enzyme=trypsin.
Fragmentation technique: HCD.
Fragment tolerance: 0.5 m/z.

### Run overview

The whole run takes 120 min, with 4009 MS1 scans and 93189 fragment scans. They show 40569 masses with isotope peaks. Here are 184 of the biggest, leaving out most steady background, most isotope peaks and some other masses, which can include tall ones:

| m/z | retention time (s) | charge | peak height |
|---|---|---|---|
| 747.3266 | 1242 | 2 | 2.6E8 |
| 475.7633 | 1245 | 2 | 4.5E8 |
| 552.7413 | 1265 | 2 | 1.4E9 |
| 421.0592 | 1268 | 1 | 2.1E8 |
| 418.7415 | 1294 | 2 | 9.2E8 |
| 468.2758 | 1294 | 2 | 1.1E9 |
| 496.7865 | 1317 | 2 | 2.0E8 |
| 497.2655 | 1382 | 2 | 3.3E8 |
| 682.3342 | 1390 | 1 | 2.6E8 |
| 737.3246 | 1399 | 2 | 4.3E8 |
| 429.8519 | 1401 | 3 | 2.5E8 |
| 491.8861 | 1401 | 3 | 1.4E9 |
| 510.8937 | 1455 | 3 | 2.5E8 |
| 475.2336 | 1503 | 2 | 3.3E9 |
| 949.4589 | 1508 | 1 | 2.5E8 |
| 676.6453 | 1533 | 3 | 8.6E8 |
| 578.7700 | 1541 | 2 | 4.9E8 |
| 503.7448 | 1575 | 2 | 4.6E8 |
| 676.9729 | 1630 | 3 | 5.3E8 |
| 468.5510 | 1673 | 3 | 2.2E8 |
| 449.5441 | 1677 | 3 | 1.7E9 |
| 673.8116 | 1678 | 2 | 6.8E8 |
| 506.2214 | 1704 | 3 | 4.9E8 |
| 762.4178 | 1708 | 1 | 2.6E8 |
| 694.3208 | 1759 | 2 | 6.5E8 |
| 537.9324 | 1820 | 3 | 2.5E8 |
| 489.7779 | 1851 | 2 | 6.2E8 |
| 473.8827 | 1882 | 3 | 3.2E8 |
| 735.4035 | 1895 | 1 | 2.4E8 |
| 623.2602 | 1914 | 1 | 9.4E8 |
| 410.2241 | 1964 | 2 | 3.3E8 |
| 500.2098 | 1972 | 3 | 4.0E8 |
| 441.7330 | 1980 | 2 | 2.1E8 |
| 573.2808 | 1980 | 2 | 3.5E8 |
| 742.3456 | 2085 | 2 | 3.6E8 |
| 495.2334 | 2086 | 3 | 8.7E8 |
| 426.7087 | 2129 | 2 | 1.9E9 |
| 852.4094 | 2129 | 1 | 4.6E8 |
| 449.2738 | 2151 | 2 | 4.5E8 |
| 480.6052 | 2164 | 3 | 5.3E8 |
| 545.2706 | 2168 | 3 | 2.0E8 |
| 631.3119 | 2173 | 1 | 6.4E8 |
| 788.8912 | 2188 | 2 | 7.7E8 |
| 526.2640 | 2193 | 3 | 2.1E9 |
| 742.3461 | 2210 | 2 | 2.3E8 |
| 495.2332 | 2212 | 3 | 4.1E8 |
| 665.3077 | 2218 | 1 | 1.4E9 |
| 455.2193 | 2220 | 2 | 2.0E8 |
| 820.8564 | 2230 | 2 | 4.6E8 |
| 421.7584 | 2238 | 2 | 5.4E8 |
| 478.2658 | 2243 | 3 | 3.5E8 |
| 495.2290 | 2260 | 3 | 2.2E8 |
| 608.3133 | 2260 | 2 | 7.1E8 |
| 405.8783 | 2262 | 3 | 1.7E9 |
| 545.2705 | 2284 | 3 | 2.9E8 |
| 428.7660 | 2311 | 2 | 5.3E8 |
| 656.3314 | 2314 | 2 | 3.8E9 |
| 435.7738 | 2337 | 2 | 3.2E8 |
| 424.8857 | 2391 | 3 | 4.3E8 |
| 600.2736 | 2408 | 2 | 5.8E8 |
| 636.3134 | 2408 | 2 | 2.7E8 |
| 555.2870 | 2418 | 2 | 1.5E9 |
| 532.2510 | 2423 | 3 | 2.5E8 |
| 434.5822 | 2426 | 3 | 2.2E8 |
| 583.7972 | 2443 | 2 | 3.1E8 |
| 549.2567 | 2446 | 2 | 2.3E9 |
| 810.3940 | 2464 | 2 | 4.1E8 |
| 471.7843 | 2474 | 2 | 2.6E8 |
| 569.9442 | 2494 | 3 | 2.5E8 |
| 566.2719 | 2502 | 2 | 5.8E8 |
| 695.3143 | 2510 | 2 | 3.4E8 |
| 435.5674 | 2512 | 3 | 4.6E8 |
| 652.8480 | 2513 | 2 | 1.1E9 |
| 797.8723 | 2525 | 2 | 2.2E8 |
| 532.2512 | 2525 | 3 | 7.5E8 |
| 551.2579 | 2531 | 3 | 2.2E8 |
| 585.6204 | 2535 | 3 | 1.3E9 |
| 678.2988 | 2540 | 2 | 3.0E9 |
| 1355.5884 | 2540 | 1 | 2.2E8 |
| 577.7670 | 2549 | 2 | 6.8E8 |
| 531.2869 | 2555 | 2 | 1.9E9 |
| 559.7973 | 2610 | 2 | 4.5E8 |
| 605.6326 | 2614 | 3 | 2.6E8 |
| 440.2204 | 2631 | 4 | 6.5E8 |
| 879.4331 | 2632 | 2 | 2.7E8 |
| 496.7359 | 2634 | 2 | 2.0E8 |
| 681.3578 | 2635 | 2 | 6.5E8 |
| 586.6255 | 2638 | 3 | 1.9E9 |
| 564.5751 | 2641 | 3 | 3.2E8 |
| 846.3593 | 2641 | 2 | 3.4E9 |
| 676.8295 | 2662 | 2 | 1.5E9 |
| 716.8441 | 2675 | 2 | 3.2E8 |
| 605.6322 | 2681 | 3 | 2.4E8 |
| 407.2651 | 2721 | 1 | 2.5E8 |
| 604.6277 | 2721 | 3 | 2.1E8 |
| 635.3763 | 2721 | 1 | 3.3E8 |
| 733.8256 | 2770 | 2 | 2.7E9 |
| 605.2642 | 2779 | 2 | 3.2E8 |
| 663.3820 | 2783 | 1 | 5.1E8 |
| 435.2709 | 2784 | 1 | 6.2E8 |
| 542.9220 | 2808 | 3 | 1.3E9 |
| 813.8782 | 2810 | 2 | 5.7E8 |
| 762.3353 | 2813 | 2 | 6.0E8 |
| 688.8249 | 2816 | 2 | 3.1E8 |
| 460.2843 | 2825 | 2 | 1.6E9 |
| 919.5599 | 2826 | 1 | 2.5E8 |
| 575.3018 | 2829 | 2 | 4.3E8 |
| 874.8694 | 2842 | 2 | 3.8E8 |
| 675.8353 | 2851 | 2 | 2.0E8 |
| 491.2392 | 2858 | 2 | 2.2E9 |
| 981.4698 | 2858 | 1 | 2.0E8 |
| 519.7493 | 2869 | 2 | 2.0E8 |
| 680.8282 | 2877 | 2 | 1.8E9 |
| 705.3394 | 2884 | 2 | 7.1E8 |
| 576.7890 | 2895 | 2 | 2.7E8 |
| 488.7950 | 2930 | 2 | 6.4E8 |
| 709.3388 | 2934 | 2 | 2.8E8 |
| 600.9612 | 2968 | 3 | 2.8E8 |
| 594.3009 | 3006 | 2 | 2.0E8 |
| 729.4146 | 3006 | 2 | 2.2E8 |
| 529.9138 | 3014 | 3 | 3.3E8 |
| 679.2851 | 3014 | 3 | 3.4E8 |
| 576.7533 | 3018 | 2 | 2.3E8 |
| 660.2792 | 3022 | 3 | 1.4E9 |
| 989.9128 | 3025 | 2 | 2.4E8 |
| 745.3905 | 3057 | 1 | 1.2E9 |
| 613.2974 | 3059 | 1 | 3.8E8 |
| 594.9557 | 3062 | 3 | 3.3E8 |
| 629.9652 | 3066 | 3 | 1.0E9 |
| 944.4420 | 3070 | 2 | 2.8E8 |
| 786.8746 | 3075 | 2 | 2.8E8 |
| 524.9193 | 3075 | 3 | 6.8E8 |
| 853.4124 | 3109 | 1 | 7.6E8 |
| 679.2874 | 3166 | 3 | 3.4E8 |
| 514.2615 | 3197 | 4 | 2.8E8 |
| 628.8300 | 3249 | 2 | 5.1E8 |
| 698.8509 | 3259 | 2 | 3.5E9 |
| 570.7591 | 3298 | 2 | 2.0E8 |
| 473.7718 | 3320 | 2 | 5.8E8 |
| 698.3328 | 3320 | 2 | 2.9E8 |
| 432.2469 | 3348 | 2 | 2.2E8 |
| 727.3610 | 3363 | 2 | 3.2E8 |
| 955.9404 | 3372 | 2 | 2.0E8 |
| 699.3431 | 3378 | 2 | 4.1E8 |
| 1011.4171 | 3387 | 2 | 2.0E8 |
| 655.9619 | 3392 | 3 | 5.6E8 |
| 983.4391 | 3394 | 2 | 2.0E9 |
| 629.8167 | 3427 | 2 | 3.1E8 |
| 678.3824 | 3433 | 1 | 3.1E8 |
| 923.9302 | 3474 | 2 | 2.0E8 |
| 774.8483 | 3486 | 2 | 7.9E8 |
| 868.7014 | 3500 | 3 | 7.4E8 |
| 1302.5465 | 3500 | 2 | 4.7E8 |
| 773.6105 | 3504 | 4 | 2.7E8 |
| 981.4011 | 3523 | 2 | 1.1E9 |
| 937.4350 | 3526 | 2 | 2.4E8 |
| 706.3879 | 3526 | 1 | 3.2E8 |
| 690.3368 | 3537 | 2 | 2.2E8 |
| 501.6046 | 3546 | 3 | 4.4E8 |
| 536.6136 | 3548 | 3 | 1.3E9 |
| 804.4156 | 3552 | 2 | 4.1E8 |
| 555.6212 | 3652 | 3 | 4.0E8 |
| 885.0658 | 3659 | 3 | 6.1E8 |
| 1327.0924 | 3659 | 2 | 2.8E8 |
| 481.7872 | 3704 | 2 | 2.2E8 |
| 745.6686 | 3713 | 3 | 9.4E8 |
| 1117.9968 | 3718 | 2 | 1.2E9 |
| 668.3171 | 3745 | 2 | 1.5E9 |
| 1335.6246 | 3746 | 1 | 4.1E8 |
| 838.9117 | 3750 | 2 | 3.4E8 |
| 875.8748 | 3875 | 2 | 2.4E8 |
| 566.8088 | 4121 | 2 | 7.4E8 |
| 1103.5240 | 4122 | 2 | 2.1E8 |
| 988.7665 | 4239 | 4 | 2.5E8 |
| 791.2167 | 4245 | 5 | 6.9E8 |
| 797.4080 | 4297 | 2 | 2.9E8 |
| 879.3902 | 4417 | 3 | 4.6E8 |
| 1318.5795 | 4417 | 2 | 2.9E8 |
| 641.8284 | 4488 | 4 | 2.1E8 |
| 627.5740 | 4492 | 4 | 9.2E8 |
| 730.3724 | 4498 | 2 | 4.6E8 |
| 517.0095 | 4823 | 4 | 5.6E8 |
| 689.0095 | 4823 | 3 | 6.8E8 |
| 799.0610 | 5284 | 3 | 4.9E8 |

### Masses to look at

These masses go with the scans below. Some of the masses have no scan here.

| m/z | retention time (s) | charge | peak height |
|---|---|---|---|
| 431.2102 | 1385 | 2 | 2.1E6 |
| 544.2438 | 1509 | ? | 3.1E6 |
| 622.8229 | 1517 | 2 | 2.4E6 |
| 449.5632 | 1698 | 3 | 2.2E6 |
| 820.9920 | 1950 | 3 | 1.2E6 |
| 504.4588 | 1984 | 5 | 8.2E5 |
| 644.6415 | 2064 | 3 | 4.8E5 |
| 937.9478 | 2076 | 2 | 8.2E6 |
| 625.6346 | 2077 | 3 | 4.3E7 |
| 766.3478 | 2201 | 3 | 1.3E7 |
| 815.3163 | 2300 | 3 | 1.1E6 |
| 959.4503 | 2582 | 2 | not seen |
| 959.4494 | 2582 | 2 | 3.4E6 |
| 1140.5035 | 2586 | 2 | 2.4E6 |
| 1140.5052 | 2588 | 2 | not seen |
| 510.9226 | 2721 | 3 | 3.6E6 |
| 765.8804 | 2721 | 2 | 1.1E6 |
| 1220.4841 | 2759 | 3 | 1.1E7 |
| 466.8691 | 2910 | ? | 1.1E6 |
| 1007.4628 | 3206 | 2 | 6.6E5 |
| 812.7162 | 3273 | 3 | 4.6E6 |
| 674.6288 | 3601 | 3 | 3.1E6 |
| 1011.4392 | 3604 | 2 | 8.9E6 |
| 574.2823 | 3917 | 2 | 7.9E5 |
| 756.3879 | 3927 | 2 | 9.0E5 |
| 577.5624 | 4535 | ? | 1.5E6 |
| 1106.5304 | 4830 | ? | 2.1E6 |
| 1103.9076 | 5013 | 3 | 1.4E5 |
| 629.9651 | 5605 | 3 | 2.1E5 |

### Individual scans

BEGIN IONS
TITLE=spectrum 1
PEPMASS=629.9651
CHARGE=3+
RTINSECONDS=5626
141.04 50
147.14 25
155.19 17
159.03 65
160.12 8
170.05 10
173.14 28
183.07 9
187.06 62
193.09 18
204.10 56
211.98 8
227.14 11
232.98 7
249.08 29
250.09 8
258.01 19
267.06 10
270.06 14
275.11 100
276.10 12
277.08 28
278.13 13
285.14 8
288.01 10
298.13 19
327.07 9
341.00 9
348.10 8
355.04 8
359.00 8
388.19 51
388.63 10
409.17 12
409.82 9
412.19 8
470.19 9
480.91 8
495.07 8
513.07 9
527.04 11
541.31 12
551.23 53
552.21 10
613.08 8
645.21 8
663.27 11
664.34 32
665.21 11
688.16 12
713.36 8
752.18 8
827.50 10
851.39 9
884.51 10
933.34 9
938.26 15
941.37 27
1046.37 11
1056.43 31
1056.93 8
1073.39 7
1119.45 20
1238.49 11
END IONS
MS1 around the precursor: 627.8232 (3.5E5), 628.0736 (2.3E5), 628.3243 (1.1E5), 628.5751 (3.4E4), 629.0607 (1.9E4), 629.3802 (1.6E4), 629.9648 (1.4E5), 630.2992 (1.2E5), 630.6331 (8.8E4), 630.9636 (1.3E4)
Hits:
  GEPGEAGEPGLPGEGGPPGPK with an M+2 precursor - 15%
  HFESQSDDPRFHEKK with an M+1 precursor - 10%
Matched peaks for the leading candidate: 147.14 y1; 645.21 y14^2; 187.06 b2; 341.00 b4; 470.19 b5; 541.31 b6; 227.14 y2-17; 664.34 y15-18^2; 1073.39 b12-18; 159.03 a2; 495.07 y5 or y11-17^2

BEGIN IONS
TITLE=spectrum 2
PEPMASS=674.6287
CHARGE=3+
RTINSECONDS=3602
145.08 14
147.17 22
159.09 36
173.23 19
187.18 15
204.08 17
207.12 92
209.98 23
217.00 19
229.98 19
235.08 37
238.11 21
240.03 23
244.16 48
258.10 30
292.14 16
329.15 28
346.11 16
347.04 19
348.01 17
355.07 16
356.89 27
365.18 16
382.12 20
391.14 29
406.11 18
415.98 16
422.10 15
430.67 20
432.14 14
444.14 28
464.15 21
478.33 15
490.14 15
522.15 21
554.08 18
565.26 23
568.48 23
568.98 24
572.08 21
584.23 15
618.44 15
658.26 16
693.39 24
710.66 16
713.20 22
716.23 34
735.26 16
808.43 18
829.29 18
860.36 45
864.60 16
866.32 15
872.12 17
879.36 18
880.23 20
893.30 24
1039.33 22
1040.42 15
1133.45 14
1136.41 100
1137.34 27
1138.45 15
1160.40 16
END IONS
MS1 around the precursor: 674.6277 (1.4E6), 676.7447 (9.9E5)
Hits:
  SFFSASC[+57.0215]VPC[+57.0215]ADQSSFPK - 99%
Matched peaks: 147.17 y1; 244.16 y2; 391.14 y3; 478.33 y4; 565.26 y5; 693.39 y6; 808.43 y7; 879.36 y8; 1039.33 y9; 1136.41 y10; 568.98 y10^2; 618.44 y11^2; 235.08 b2; 382.12 b3; 572.08 b10^2; 217.00 b2-18; 522.15 b5-18; 207.12 a2; 1040.42 y9 iso1; 1137.34 y10 iso1

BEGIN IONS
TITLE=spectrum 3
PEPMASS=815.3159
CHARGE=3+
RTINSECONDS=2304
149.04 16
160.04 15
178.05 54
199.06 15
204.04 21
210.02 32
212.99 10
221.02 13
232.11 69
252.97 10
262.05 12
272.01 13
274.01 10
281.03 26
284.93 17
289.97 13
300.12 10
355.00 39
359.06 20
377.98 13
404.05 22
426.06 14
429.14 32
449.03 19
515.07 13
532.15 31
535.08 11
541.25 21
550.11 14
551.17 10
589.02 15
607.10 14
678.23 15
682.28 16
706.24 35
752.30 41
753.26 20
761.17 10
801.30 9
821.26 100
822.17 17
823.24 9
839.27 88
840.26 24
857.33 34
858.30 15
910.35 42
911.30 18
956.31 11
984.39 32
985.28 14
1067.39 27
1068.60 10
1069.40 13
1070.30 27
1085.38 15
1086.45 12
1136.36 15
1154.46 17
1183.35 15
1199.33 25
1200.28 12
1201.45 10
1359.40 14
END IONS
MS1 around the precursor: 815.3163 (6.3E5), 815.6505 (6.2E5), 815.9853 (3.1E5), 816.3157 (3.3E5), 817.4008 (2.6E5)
Hits:
  C[+39.9949]HPATGVDYTC[+57.0215]EC[+57.0215]ASGYQGDGR - 75%
Matched peaks: 232.11 y2; 404.05 y4; 532.15 y5; 752.30 y7; 839.27 y8; 910.35 y9; 1070.30 y10; 1199.33 y11; 1359.40 y12; 281.03 b2; 377.98 b3; 449.03 b4; 550.11 b5; 607.10 b6; 706.24 b7; 821.26 b8; 984.39 b9; 1085.38 b10; 1067.39 b10-18; 252.97 a2; 956.31 a9; 678.23 y6-17 or a7; 753.26 y7 iso1; 822.17 b8 iso1; 840.26 y8 iso1; 911.30 y9 iso1; 985.28 b9 iso1; 1086.45 b10 iso1; 1200.28 y11 iso1

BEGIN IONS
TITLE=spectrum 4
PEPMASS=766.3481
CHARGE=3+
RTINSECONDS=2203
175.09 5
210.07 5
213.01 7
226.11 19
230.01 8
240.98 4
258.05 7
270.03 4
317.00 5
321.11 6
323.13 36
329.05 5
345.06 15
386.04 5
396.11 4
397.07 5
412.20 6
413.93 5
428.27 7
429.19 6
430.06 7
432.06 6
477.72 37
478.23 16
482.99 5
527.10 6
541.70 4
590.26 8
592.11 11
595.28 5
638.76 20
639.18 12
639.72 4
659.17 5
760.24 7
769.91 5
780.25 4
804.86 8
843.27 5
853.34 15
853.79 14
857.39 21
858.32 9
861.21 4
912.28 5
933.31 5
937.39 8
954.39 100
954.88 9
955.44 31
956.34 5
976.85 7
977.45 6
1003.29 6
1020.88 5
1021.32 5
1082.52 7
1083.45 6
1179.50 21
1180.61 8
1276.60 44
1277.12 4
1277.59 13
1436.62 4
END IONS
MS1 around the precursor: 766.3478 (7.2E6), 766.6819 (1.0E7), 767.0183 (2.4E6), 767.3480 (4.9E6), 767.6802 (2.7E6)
Hits:
  C[+57.0215]PSSC[+57.0215]PATC[+57.0215]PPKPPTC[+57.0215]APGVR - 99%
Matched peaks: 175.09 y1; 428.27 y4; 659.17 y6; 857.39 y8; 954.39 y9; 477.72 y9^2; 1082.52 y10; 541.70 y10^2; 1179.50 y11; 590.26 y11^2; 1276.60 y12; 638.76 y12^2; 1436.62 y13; 804.86 y15^2; 853.34 y16^2; 933.31 y17^2; 976.85 y18^2; 258.05 b2; 345.06 b3; 432.06 b4; 592.11 b5; 861.21 b8; 1021.32 b9; 937.39 y9-17; 843.27 b8-18; 230.01 a2; 317.00 a3; 858.32 y8 iso1; 1180.61 y11 iso1

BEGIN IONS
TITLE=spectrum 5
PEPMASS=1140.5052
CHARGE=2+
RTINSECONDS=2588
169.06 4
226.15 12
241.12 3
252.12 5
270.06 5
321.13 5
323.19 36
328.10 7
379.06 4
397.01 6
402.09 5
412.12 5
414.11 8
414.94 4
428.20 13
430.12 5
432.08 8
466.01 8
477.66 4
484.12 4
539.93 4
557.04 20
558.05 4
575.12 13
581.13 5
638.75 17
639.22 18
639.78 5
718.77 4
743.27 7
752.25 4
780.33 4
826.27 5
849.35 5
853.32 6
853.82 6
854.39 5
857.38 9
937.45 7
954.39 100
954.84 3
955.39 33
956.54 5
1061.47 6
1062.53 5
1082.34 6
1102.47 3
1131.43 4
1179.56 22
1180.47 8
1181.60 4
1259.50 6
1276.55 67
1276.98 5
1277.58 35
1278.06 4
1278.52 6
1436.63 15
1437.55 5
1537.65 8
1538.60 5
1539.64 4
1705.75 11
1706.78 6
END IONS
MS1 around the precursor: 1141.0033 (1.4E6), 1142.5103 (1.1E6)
Against scan 4, the neutral mass is about 17.03 Da lighter. The peaks in common include scan 4's y4, y8, y9, y11, y12, y12^2, y13 and y16^2. Moved by the same mass: scan 4's b2 to 241.12, b3 to 328.10, b5 to 575.12.
Hits:
  C[+39.9949]PSSC[+57.0215]PATC[+57.0215]PPKPPTC[+57.0215]APGVR - 75%
Matched peaks: 428.20 y4; 857.38 y8; 954.39 y9; 1179.56 y11; 1276.55 y12; 639.22 y12^2; 1436.63 y13; 718.77 y13^2; 1537.65 y14; 1705.75 y16; 853.32 y16^2; 241.12 b2; 328.10 b3; 575.12 b5; 937.45 y9-17; 1259.50 y12-17; 397.01 b4-18; 557.04 b5-18; 826.27 b8-18; 1131.43 precursor-18^2; 1437.55 y13 iso1; 1538.60 y14 iso1; 1706.78 y16 iso1

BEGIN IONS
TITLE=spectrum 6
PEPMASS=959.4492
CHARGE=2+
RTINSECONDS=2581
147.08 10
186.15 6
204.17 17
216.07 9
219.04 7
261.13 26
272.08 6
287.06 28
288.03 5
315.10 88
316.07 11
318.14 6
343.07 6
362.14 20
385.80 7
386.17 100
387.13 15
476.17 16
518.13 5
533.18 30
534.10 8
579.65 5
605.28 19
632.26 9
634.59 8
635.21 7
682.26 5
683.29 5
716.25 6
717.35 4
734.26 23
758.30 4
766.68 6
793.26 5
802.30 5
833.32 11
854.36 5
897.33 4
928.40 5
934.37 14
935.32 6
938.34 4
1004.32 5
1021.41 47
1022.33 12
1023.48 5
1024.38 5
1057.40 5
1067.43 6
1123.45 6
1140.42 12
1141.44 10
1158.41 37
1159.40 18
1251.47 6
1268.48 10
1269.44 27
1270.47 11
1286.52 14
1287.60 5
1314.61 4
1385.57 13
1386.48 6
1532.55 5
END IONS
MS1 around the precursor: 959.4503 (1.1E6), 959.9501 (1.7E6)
Hits:
  [+43.0058]-GDVAFVQHSTVEENTGGK - 90%
Matched peaks: 147.08 y1; 204.17 y2; 261.13 y3; 362.14 y4; 476.17 y5; 605.28 y6; 734.26 y7; 833.32 y8; 934.37 y9; 1021.41 y10; 1158.41 y11; 579.65 y11^2; 1286.52 y12; 1385.57 y13; 1532.55 y14; 802.30 y15^2; 216.07 b2; 315.10 b3; 386.17 b4; 533.18 b5; 632.26 b6; 897.33 b8; 186.15 y2-18; 716.25 y7-18; 1004.32 y10-17; 1140.42 y11-18; 1268.48 y12-18; 1269.44 y12-17; 1067.43 b10-18; 287.06 a3; 1057.40 a10; 387.13 b4 iso1; 534.10 b5 iso1; 935.32 y9 iso1; 1022.33 y10 iso1; 1159.40 y11 iso1; 1270.47 y12-17 iso1; 1287.60 y12 iso1; 1386.48 y13 iso1

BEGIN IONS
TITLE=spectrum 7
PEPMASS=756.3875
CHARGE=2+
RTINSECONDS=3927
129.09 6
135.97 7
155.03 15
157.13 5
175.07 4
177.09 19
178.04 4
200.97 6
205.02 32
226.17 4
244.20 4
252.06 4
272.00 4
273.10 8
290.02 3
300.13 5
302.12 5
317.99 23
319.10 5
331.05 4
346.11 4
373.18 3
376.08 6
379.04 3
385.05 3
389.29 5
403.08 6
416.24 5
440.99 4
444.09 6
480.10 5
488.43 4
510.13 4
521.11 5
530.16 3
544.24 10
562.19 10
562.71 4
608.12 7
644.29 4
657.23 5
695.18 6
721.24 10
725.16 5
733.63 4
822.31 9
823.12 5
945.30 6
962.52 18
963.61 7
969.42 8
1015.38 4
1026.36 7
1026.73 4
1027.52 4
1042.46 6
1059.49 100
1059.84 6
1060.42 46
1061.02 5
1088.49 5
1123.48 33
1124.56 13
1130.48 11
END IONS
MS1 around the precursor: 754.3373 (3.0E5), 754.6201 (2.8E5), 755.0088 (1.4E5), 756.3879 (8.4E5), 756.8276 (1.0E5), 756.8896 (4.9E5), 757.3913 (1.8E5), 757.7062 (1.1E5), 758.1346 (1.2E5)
Hits:
  GFLAPGFTLQTM[+15.9949]GR - 99%
Matched peaks: 175.07 y1; 379.04 y3; 480.10 y4; 608.12 y5; 721.24 y6; 822.31 y7; 969.42 y8; 1026.36 y9; 1123.48 y10; 562.19 y10^2; 205.02 b2; 317.99 b3; 300.13 b3-18; 1015.38 b10-17; 177.09 a2; 290.02 a3; 823.12 y7 iso1; 1124.56 y10 iso1

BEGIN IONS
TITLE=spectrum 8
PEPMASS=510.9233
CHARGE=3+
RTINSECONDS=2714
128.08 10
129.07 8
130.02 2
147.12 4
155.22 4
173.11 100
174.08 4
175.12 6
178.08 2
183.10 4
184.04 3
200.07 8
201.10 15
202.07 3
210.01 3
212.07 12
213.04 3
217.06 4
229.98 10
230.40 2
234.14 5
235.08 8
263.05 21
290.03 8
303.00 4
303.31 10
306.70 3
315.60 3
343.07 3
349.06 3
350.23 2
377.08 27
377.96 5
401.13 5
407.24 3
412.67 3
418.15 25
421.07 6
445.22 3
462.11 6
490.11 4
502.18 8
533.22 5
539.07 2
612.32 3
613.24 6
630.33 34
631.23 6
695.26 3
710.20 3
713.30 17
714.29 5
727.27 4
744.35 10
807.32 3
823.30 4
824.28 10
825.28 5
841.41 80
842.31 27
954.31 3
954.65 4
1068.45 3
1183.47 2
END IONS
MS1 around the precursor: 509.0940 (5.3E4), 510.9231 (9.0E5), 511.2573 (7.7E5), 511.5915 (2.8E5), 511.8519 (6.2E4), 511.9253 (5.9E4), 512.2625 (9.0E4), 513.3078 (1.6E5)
Hits:
  TVFDNLPNPDDRK - 99%
Matched peaks: 147.12 y1; 303.31 y2; 418.15 y3; 533.22 y4; 630.33 y5; 744.35 y6; 841.41 y7; 1068.45 y9; 1183.47 y10; 201.10 b2; 612.32 y5-18; 613.24 y5-17; 824.28 y7-17; 183.10 b2-18; 445.22 b4-18; 173.11 a2; 631.23 y5 iso1; 825.28 y7-17 iso1; 842.31 y7 iso1

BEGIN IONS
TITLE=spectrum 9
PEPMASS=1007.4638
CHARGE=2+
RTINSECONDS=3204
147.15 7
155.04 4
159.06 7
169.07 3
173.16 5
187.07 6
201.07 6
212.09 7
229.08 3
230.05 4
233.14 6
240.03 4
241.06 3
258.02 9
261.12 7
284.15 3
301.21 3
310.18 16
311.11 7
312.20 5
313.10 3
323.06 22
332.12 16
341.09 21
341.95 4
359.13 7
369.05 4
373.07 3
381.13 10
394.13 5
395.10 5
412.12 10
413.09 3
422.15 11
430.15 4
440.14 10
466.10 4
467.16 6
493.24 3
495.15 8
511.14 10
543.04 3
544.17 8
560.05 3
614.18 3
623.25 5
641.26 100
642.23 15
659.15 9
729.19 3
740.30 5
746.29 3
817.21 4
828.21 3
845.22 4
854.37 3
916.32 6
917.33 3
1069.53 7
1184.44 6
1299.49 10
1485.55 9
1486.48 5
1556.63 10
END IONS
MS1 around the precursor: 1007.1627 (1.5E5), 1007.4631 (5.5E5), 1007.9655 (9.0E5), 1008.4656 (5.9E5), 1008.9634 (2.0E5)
Hits:
  EGATVAWDDSQNVPYAYK - 99%
Matched peaks: 147.15 y1; 310.18 y2; 381.13 y3; 544.17 y4; 641.26 y5; 740.30 y6; 854.37 y7; 1069.53 y9; 1184.44 y10; 1299.49 y11; 1485.55 y12; 1556.63 y13; 187.07 b2; 258.02 b3; 359.13 b4; 623.25 y5-18; 169.07 b2-18; 240.03 b3-18; 341.09 b4-18; 440.14 b5-18; 511.14 b6-18; 230.05 a3; 430.15 a5; 642.23 y5 iso1; 1486.48 y12 iso1

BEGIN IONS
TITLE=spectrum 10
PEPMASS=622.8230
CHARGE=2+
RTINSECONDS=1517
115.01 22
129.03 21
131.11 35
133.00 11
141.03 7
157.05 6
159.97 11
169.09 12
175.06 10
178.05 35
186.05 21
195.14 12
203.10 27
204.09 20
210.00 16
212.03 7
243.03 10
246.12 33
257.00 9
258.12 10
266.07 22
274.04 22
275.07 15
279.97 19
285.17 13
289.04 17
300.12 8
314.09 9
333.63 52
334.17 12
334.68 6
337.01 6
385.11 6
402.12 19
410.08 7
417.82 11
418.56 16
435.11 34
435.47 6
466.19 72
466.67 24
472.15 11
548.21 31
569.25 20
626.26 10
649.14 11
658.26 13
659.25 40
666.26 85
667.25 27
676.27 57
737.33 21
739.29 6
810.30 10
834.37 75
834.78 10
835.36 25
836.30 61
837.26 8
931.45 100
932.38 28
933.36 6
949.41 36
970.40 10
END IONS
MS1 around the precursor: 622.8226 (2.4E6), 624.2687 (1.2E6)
Hits:
  AGGQPPAPPPEAR - 99%
Matched peaks: 175.06 y1; 246.12 y2; 472.15 y4; 569.25 y5; 666.26 y6; 333.63 y6^2; 737.33 y7; 834.37 y8; 417.82 y8^2; 931.45 y9; 466.19 y9^2; 129.03 b2; 186.05 b3; 314.09 b4; 676.27 b8; 157.05 y1-18; 658.26 b8-18; 659.25 b8-17; 667.25 y6 iso1; 932.38 y9 iso1

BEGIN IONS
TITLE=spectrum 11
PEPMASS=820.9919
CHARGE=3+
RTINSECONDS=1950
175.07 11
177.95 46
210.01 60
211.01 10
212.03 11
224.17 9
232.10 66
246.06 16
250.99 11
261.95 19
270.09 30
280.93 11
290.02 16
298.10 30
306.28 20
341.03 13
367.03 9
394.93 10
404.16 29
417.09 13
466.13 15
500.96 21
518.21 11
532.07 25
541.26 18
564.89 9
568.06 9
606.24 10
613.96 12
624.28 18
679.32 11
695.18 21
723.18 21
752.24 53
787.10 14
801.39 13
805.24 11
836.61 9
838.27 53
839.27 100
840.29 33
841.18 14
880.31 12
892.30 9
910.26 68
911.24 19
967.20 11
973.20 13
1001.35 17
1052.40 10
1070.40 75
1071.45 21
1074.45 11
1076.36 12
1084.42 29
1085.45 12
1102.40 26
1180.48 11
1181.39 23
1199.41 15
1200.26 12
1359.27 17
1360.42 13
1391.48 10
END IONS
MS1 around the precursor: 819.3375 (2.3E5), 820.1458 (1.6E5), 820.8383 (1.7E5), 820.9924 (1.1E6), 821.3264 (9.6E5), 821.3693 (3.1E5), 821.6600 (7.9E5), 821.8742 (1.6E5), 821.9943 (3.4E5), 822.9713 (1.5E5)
Hits:
  C[+57.0215]HPATGVDYTC[+57.0215]EC[+57.0215]ASGYQGDGR - 99%
Matched peaks: 175.07 y1; 232.10 y2; 404.16 y4; 532.07 y5; 695.18 y6; 752.24 y7; 839.27 y8; 910.26 y9; 1070.40 y10; 1199.41 y11; 298.10 b2; 394.93 b3; 466.13 b4; 624.28 b6; 723.18 b7; 838.27 b8; 1001.35 b9; 1102.40 b10; 1391.48 b12; 892.30 y9-18; 1181.39 y11-18; 606.24 b6-18; 1084.42 b10-18; 270.09 a2; 367.03 a3; 840.29 y8 iso1; 911.24 y9 iso1; 1071.45 y10 iso1; 1085.45 b10-18 iso1; 1200.26 y11 iso1

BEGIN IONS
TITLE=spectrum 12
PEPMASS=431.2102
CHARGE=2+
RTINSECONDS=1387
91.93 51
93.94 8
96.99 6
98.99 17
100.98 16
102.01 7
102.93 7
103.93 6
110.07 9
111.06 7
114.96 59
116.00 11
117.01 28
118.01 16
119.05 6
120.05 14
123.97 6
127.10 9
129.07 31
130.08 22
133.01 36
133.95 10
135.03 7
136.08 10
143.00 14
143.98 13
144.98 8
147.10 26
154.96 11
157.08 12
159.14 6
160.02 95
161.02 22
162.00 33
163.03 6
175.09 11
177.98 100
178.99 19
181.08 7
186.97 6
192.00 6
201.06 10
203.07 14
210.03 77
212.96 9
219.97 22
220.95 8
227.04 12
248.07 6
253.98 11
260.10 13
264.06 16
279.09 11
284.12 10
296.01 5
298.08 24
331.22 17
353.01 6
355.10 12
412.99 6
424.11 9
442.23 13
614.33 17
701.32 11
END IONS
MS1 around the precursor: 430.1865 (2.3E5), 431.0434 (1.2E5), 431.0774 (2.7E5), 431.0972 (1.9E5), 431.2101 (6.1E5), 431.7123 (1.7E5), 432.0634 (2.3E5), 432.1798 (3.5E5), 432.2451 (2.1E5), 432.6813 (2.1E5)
Hits:
  C[+57.0215]SGPEALK - 90%
Matched peaks: 147.10 y1; 260.10 y2; 331.22 y3; 614.33 y6; 701.32 y7; 248.07 b2; 129.07 y1-18; 442.23 y4-18; 133.01 a1; 219.97 a2

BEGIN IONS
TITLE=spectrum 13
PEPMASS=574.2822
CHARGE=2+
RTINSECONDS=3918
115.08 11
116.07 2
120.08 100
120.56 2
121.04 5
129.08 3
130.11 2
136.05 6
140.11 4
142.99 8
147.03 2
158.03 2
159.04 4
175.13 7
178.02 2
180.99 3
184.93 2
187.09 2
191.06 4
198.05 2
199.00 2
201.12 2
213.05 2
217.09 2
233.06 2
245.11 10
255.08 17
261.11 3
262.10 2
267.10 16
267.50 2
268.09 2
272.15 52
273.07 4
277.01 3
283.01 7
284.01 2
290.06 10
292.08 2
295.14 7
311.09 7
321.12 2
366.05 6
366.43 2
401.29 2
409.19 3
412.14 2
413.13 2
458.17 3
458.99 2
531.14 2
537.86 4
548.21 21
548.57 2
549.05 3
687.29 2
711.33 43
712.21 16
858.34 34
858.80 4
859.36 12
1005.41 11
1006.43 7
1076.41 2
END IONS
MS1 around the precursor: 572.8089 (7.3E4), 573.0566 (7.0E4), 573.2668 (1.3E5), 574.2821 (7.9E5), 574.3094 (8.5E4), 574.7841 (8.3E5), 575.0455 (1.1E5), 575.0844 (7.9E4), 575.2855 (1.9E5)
Hits:
  AAFFYFEPR - 99%
Matched peaks: 175.13 y1; 272.15 y2; 401.29 y3; 548.21 y4; 711.33 y5; 858.34 y6; 1005.41 y7; 142.99 b2; 290.06 b3; 255.08 y2-17; 115.08 a2; 409.19 a4; 120.08 immonium F; 136.05 immonium Y; 712.21 y5 iso1; 1006.43 y7 iso1

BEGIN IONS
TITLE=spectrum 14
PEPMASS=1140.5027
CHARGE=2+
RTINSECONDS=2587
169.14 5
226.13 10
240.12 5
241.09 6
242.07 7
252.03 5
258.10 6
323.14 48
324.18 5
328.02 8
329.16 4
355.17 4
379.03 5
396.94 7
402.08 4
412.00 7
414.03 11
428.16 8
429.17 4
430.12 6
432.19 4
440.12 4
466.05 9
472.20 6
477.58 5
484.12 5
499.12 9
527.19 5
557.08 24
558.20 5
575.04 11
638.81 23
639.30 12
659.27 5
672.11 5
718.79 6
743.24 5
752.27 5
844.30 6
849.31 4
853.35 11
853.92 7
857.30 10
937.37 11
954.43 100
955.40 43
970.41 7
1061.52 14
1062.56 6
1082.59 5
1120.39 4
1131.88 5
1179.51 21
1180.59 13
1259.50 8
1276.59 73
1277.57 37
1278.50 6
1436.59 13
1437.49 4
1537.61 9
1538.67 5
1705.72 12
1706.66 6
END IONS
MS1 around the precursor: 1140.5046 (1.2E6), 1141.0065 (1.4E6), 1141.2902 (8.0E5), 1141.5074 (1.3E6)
Against scan 4, this peptide measures about 17.03 Da lighter. Shared peaks include scan 4's y8, y9, y10, y11, y12, y12^2, y13 and y16^2. Shifted by that mass: that scan's b2 to 241.09, b3 to 328.02, b5 to 575.04.
Hits:
  C[+39.9949]PSSC[+57.0215]PATC[+57.0215]PPKPPTC[+57.0215]APGVR - 75%
Matched peaks: 428.16 y4; 499.12 y5; 659.27 y6; 857.30 y8; 954.43 y9; 1082.59 y10; 1179.51 y11; 1276.59 y12; 638.81 y12^2; 1436.59 y13; 718.79 y13^2; 1537.61 y14; 1705.72 y16; 853.35 y16^2; 241.09 b2; 328.02 b3; 575.04 b5; 672.11 b6; 937.37 y9-17; 1259.50 y12-17; 396.94 b4-18; 557.08 b5-18; 558.20 b5-18 iso1; 955.40 y9 iso1; 1180.59 y11 iso1; 1277.57 y12 iso1; 1437.49 y13 iso1; 1538.67 y14 iso1; 1706.66 y16 iso1

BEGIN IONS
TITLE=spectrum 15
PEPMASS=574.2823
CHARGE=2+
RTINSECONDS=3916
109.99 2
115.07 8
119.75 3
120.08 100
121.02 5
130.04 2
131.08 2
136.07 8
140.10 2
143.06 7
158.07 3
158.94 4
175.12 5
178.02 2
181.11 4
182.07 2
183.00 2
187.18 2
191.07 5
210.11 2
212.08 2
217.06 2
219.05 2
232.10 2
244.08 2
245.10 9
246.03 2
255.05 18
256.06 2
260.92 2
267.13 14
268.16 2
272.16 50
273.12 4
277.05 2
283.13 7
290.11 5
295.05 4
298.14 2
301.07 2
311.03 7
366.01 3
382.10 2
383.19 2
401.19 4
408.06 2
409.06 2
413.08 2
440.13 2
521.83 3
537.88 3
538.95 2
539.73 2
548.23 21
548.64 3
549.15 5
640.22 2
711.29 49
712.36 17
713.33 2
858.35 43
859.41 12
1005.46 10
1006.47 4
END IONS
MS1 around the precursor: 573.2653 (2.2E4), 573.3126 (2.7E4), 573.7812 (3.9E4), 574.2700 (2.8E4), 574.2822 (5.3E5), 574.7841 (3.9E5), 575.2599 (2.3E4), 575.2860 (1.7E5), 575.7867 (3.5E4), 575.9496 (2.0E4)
The same precursor as scan 13 and at about the same time. The peaks in common include scan 13's b3, y1, y2, y3, y4, y5, y6 and y7.
Hits:
  AAFFYFEPR - 99%
Matched peaks: 175.12 y1; 272.16 y2; 401.19 y3; 548.23 y4; 711.29 y5; 858.35 y6; 1005.46 y7; 143.06 b2; 290.11 b3; 158.07 y1-17; 255.05 y2-17; 383.19 y3-18; 115.07 a2; 120.08 immonium F; 136.07 immonium Y; 712.36 y5 iso1; 859.41 y6 iso1; 1006.47 y7 iso1

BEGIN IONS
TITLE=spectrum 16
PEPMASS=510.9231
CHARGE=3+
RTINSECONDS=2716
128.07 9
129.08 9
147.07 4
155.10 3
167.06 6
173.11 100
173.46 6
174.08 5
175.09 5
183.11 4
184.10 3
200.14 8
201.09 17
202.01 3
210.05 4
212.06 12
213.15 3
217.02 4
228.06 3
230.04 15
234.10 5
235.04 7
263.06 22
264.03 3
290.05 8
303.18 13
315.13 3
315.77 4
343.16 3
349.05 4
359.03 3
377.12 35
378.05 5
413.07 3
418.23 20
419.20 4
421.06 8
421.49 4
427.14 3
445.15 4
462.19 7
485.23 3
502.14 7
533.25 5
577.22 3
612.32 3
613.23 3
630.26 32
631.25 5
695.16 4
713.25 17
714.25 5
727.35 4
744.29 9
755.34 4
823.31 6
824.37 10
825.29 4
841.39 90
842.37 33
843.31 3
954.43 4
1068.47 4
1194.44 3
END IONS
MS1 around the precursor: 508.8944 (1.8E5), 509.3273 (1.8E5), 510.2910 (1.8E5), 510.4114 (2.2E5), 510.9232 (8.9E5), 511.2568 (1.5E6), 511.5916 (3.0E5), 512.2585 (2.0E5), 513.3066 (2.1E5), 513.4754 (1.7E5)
Same precursor as scan 8 and at about the same time. The peaks in common include that scan's y1, y2, y3, y4, y5, y6, y7 and y9.
Hits:
  TVFDNLPNPDDRK - 99%
Matched peaks: 147.07 y1; 303.18 y2; 418.23 y3; 533.25 y4; 630.26 y5; 315.77 y5^2; 744.29 y6; 841.39 y7; 954.43 y8; 1068.47 y9; 201.09 b2; 577.22 b5; 612.32 y5-18; 613.23 y5-17; 727.35 y6-17; 824.37 y7-17; 183.11 b2-18; 445.15 b4-18; 173.11 a2; 419.20 y3 iso1; 631.25 y5 iso1; 825.29 y7-17 iso1; 842.37 y7 iso1

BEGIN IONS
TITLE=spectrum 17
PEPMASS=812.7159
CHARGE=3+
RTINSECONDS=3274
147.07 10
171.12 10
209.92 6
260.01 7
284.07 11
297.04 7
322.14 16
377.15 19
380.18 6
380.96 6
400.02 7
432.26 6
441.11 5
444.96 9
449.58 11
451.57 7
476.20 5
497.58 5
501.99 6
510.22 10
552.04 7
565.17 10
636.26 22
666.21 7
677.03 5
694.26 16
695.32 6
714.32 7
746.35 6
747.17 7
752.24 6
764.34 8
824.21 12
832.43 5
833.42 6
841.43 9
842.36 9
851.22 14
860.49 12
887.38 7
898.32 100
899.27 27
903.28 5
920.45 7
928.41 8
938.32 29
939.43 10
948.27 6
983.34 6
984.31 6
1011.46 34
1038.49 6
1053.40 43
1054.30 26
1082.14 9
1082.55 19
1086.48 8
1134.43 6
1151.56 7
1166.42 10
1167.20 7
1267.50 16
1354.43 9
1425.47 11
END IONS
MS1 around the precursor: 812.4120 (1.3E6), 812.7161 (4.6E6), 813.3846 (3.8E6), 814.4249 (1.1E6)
Hits:
  ALHENEFGIASTLDSSQC[+57.0215]VTEK - 99%
Matched peaks: 147.07 y1; 377.15 y3; 476.20 y4; 636.26 y5; 764.34 y6; 851.22 y7; 938.32 y8; 1053.40 y9; 1166.42 y10; 1267.50 y11; 1354.43 y12; 1425.47 y13; 322.14 b3; 565.17 b5; 694.26 b6; 841.43 b7; 898.32 b8; 449.58 b8^2; 1011.46 b9; 1082.55 b10; 746.35 y6-18; 833.42 y7-18; 920.45 y8-18; 824.21 b7-17; 1151.56 b11-18; 695.32 b6 iso1; 899.27 b8 iso1; 939.43 y8 iso1; 1054.30 y9 iso1

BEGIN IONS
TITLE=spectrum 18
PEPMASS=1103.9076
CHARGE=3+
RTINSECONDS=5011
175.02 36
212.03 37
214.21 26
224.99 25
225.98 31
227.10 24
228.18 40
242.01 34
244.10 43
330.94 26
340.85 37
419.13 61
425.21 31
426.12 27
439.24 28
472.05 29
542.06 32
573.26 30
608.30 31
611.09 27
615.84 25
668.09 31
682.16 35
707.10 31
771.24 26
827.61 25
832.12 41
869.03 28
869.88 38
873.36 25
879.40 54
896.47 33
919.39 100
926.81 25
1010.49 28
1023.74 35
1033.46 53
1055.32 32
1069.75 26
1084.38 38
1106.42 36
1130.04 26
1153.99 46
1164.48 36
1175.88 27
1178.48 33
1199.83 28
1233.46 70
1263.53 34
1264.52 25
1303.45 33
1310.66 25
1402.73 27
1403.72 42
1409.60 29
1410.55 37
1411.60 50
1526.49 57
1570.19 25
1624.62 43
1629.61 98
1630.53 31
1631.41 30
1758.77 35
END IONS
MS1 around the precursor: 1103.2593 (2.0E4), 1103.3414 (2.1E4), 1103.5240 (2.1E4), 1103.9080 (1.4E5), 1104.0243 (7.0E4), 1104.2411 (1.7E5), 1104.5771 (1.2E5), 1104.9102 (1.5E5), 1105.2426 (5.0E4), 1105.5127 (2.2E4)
Hits:
  IQLGFC[+57.0215]IIHAENGVKPEGLSLNPSQFLGDR - 90%
Matched peaks: 175.02 y1; 919.39 y8; 1033.46 y9; 1233.46 y11; 1403.72 y13; 1629.61 y15; 879.40 y16^2; 1023.74 y28^3; 242.01 b2; 542.06 b9^2; 224.99 b2-17; 1130.04 b21-18^2; 214.21 a2; 832.12 b7 or b15-18^2; 1630.53 y15 iso1

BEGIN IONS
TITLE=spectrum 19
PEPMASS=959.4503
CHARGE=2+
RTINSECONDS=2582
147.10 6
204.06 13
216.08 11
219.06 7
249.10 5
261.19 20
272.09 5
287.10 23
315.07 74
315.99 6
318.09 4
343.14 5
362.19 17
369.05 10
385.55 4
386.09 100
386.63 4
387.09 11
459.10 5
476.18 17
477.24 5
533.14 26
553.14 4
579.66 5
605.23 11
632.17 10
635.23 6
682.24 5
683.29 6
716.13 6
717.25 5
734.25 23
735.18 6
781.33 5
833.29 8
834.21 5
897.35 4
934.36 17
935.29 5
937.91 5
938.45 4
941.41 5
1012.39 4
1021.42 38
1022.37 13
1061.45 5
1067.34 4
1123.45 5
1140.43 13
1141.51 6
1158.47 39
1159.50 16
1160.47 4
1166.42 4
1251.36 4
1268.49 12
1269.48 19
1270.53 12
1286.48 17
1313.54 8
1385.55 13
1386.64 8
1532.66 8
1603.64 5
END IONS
Same precursor as scan 6 and at about the same time. Recurring here: that scan's y8, y9, y10, y11, y11^2, y12, y13 and y14.
Hits:
  [+43.0058]-GDVAFVQHSTVEENTGGK - 85%
Matched peaks: 147.10 y1; 204.06 y2; 261.19 y3; 362.19 y4; 476.18 y5; 605.23 y6; 734.25 y7; 833.29 y8; 934.36 y9; 1021.42 y10; 1158.47 y11; 579.66 y11^2; 1286.48 y12; 1385.55 y13; 1532.66 y14; 1603.64 y15; 216.08 b2; 315.07 b3; 386.09 b4; 533.14 b5; 632.17 b6; 897.35 b8; 1313.54 b12; 459.10 y5-17; 1140.43 y11-18; 1268.49 y12-18; 1269.48 y12-17; 369.05 b4-17; 1067.34 b10-18; 1166.42 b11-18; 287.10 a3; 477.24 y5 iso1; 735.18 y7 iso1; 834.21 y8 iso1; 935.29 y9 iso1; 1022.37 y10 iso1; 1159.50 y11 iso1; 1270.53 y12-17 iso1; 1386.64 y13 iso1

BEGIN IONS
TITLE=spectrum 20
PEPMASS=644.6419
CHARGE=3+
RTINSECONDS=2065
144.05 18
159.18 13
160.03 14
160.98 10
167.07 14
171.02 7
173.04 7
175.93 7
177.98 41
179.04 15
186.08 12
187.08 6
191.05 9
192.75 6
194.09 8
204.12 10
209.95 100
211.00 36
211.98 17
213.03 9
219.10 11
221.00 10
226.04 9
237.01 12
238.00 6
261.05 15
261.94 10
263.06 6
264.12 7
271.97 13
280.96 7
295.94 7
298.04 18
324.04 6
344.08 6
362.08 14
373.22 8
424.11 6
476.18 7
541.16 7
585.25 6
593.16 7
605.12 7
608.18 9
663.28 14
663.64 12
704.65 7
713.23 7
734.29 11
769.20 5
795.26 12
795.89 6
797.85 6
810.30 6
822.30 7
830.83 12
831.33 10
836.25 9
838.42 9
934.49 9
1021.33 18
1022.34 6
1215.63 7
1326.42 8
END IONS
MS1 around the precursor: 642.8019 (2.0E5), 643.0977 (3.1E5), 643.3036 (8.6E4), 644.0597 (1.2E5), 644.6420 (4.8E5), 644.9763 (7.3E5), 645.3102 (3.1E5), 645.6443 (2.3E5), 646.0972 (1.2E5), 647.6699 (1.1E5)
Relative to scan 19, this peptide measures about 14.02 Da heavier. Shared peaks include scan 19's y2, y3, y4, y5, y6, y7, y9 and y10.
Hits:
  GDVAFVQH[+57.0215]STVEENTGGK - 90%
Matched peaks: 204.12 y2; 261.05 y3; 362.08 y4; 476.18 y5; 605.12 y6; 734.29 y7; 934.49 y9; 1021.33 y10; 608.18 y11^2; 795.26 y14^2; 830.83 y15^2; 173.04 b2; 271.97 b3; 836.25 b15^2; 186.08 y2-18; 344.08 y4-18; 663.28 y12-18^2; 541.16 b10-18^2; 1022.34 y10 iso1

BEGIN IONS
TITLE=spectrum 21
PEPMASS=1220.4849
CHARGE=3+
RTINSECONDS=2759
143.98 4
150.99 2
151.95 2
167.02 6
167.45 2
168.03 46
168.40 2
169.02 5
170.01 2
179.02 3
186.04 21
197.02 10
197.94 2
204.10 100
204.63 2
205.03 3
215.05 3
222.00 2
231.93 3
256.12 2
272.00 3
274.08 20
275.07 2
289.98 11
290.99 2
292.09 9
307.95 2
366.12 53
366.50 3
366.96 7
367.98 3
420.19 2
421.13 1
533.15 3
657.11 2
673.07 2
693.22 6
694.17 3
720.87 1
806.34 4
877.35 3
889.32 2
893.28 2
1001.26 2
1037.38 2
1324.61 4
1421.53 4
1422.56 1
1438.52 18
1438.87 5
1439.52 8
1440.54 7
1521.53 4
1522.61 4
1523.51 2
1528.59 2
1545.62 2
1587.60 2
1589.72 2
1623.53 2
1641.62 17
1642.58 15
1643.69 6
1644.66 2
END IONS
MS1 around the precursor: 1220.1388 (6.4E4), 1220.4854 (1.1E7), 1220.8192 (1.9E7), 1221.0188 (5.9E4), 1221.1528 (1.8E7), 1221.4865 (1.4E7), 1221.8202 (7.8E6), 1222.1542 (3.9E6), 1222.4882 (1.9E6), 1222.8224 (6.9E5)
Hits:
  C[+57.0215]INGTC[+57.0215]YC[+57.0215]EEGFTGEDC[+57.0215]GKPTC[+57.0215]PHAC[+57.0215]HTQGR - 25%
  DRVN[+0.9840]GFSC[+57.0215]TC[+57.0215]PSGFSGSMC[+57.0215]QLDVDEC[+57.0215]ASTPC[+57.0215]R with an M+1 precursor - 20%
  DRVNGFSC[+57.0215]TC[+57.0215]PSGFSGSMC[+57.0215]Q[+0.9840]LDVDEC[+57.0215]ASTPC[+57.0215]R with an M+1 precursor - 5%
Matched peaks for the leading candidate: 231.93 y2; 1324.61 y11; 1421.53 y12; 274.08 b2; 215.05 y2-17; 1589.72 y14-17; 1522.61 b26-18^2; 1641.62 b28-18^2; 1422.56 y12 iso1

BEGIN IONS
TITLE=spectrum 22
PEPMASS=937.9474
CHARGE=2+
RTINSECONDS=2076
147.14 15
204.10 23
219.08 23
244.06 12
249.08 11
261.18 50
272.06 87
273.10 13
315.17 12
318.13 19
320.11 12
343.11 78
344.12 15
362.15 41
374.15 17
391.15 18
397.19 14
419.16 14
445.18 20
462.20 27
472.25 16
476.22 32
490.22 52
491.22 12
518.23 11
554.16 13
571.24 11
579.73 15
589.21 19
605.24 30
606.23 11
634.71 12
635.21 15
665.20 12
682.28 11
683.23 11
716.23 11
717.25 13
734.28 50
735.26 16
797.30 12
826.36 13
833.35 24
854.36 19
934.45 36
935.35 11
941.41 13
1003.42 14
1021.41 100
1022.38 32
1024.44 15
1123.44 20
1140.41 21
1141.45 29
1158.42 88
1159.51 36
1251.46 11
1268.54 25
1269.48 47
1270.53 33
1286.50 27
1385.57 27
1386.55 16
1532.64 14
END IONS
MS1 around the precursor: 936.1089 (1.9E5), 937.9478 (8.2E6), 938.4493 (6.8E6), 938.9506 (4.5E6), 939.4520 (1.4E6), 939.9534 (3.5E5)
Against scan 20, this peptide measures about 57.02 Da lighter. Recurring here: that scan's y2, y3, y4, y5, y6, y7, y9 and y10. Moved by the same mass, divided by the ion's charge: that scan's y11^2 to 579.73.
Hits:
  GDVAFVQHSTVEENTGGK - 99%
Matched peaks: 147.14 y1; 204.10 y2; 261.18 y3; 362.15 y4; 476.22 y5; 605.24 y6; 734.28 y7; 833.35 y8; 934.45 y9; 1021.41 y10; 1158.42 y11; 579.73 y11^2; 1286.50 y12; 1385.57 y13; 1532.64 y14; 272.06 b3; 343.11 b4; 490.22 b5; 589.21 b6; 854.36 b8; 941.41 b9; 716.23 y7-18; 1003.42 y10-18; 1268.54 y12-18; 1269.48 y12-17; 472.25 b5-18; 571.24 b6-18; 1024.44 b10-18; 1123.44 b11-18; 315.17 a4; 462.20 a5; 826.36 a8; 244.06 a3 or y3-17; 717.25 b7 or y7-17; 1141.45 b11 or y11-17; 491.22 b5 iso1; 606.23 y6 iso1; 735.26 y7 iso1; 935.35 y9 iso1; 1022.38 y10 iso1; 1159.51 y11 iso1; 1386.55 y13 iso1

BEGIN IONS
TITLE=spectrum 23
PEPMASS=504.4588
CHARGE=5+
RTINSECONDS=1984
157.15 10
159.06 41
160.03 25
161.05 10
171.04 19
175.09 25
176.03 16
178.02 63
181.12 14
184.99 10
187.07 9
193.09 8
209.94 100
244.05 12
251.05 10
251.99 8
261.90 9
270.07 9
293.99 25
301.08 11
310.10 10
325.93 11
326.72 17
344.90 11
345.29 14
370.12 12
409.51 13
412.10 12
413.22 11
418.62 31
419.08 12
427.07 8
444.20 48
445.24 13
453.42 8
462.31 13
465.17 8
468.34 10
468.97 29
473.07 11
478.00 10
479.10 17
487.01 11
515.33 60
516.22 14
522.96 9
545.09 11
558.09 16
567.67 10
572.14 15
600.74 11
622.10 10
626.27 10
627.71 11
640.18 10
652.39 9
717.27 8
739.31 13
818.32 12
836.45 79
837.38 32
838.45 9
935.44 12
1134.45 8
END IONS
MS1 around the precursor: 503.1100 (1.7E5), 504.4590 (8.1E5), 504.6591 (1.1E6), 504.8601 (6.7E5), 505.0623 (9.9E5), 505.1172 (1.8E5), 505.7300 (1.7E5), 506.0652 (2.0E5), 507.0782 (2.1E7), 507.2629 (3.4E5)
Hits:
  KSVDDYHEC[+57.0215]HLAKVPSHAVVAR - 99%
Matched peaks: 175.09 y1; 345.29 y3; 444.20 y4; 515.33 y5; 652.39 y6; 326.72 y6^2; 739.31 y7; 836.45 y8; 418.62 y8^2; 935.44 y9; 468.34 y9^2; 1134.45 b9; 427.07 y4-17; 462.31 y13^3 or b11^3; 567.67 b9^2 or y11^2; 445.24 y4 iso1; 516.22 y5 iso1

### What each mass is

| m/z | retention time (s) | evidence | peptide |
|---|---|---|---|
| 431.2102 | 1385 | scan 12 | C[+57.0215]SGPEALK |
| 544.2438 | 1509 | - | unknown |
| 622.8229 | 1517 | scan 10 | AGGQPPAPPPEAR |
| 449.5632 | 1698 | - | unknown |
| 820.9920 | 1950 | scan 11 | C[+57.0215]HPATGVDYTC[+57.0215]EC[+57.0215]ASGYQGDGR |
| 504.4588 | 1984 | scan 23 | KSVDDYHEC[+57.0215]HLAKVPSHAVVAR |
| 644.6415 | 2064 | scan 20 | GDVAFVQH[+57.0215]STVEENTGGK |
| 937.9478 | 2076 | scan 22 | GDVAFVQHSTVEENTGGK |
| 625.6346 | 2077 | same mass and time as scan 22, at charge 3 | GDVAFVQHSTVEENTGGK |
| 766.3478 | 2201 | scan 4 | C[+57.0215]PSSC[+57.0215]PATC[+57.0215]PPKPPTC[+57.0215]APGVR |
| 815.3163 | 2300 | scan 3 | C[+39.9949]HPATGVDYTC[+57.0215]EC[+57.0215]ASGYQGDGR (uncertain) |
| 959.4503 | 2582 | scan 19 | [+43.0058]-GDVAFVQHSTVEENTGGK |
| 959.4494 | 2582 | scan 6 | [+43.0058]-GDVAFVQHSTVEENTGGK |
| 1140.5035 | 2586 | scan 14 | C[+39.9949]PSSC[+57.0215]PATC[+57.0215]PPKPPTC[+57.0215]APGVR (uncertain) |
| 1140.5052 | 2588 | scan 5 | C[+39.9949]PSSC[+57.0215]PATC[+57.0215]PPKPPTC[+57.0215]APGVR (uncertain) |
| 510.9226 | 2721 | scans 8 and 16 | TVFDNLPNPDDRK |
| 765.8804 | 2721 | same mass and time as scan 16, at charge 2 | TVFDNLPNPDDRK |
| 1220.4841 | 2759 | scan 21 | C[+57.0215]INGTC[+57.0215]YC[+57.0215]EEGFTGEDC[+57.0215]GKPTC[+57.0215]PHAC[+57.0215]HTQGR (only a guess) |
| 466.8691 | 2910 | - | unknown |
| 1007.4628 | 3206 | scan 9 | EGATVAWDDSQNVPYAYK |
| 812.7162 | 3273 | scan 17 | ALHENEFGIASTLDSSQC[+57.0215]VTEK |
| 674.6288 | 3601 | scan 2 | SFFSASC[+57.0215]VPC[+57.0215]ADQSSFPK |
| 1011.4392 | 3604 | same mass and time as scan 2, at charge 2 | SFFSASC[+57.0215]VPC[+57.0215]ADQSSFPK |
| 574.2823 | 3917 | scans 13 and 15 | AAFFYFEPR |
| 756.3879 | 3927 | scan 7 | GFLAPGFTLQTM[+15.9949]GR |
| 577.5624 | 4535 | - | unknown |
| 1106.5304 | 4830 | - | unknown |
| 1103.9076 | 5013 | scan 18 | IQLGFC[+57.0215]IIHAENGVKPEGLSLNPSQFLGDR |
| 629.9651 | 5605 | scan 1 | GEPGEAGEPGLPGEGGPPGPK with an M+2 precursor (only a guess) |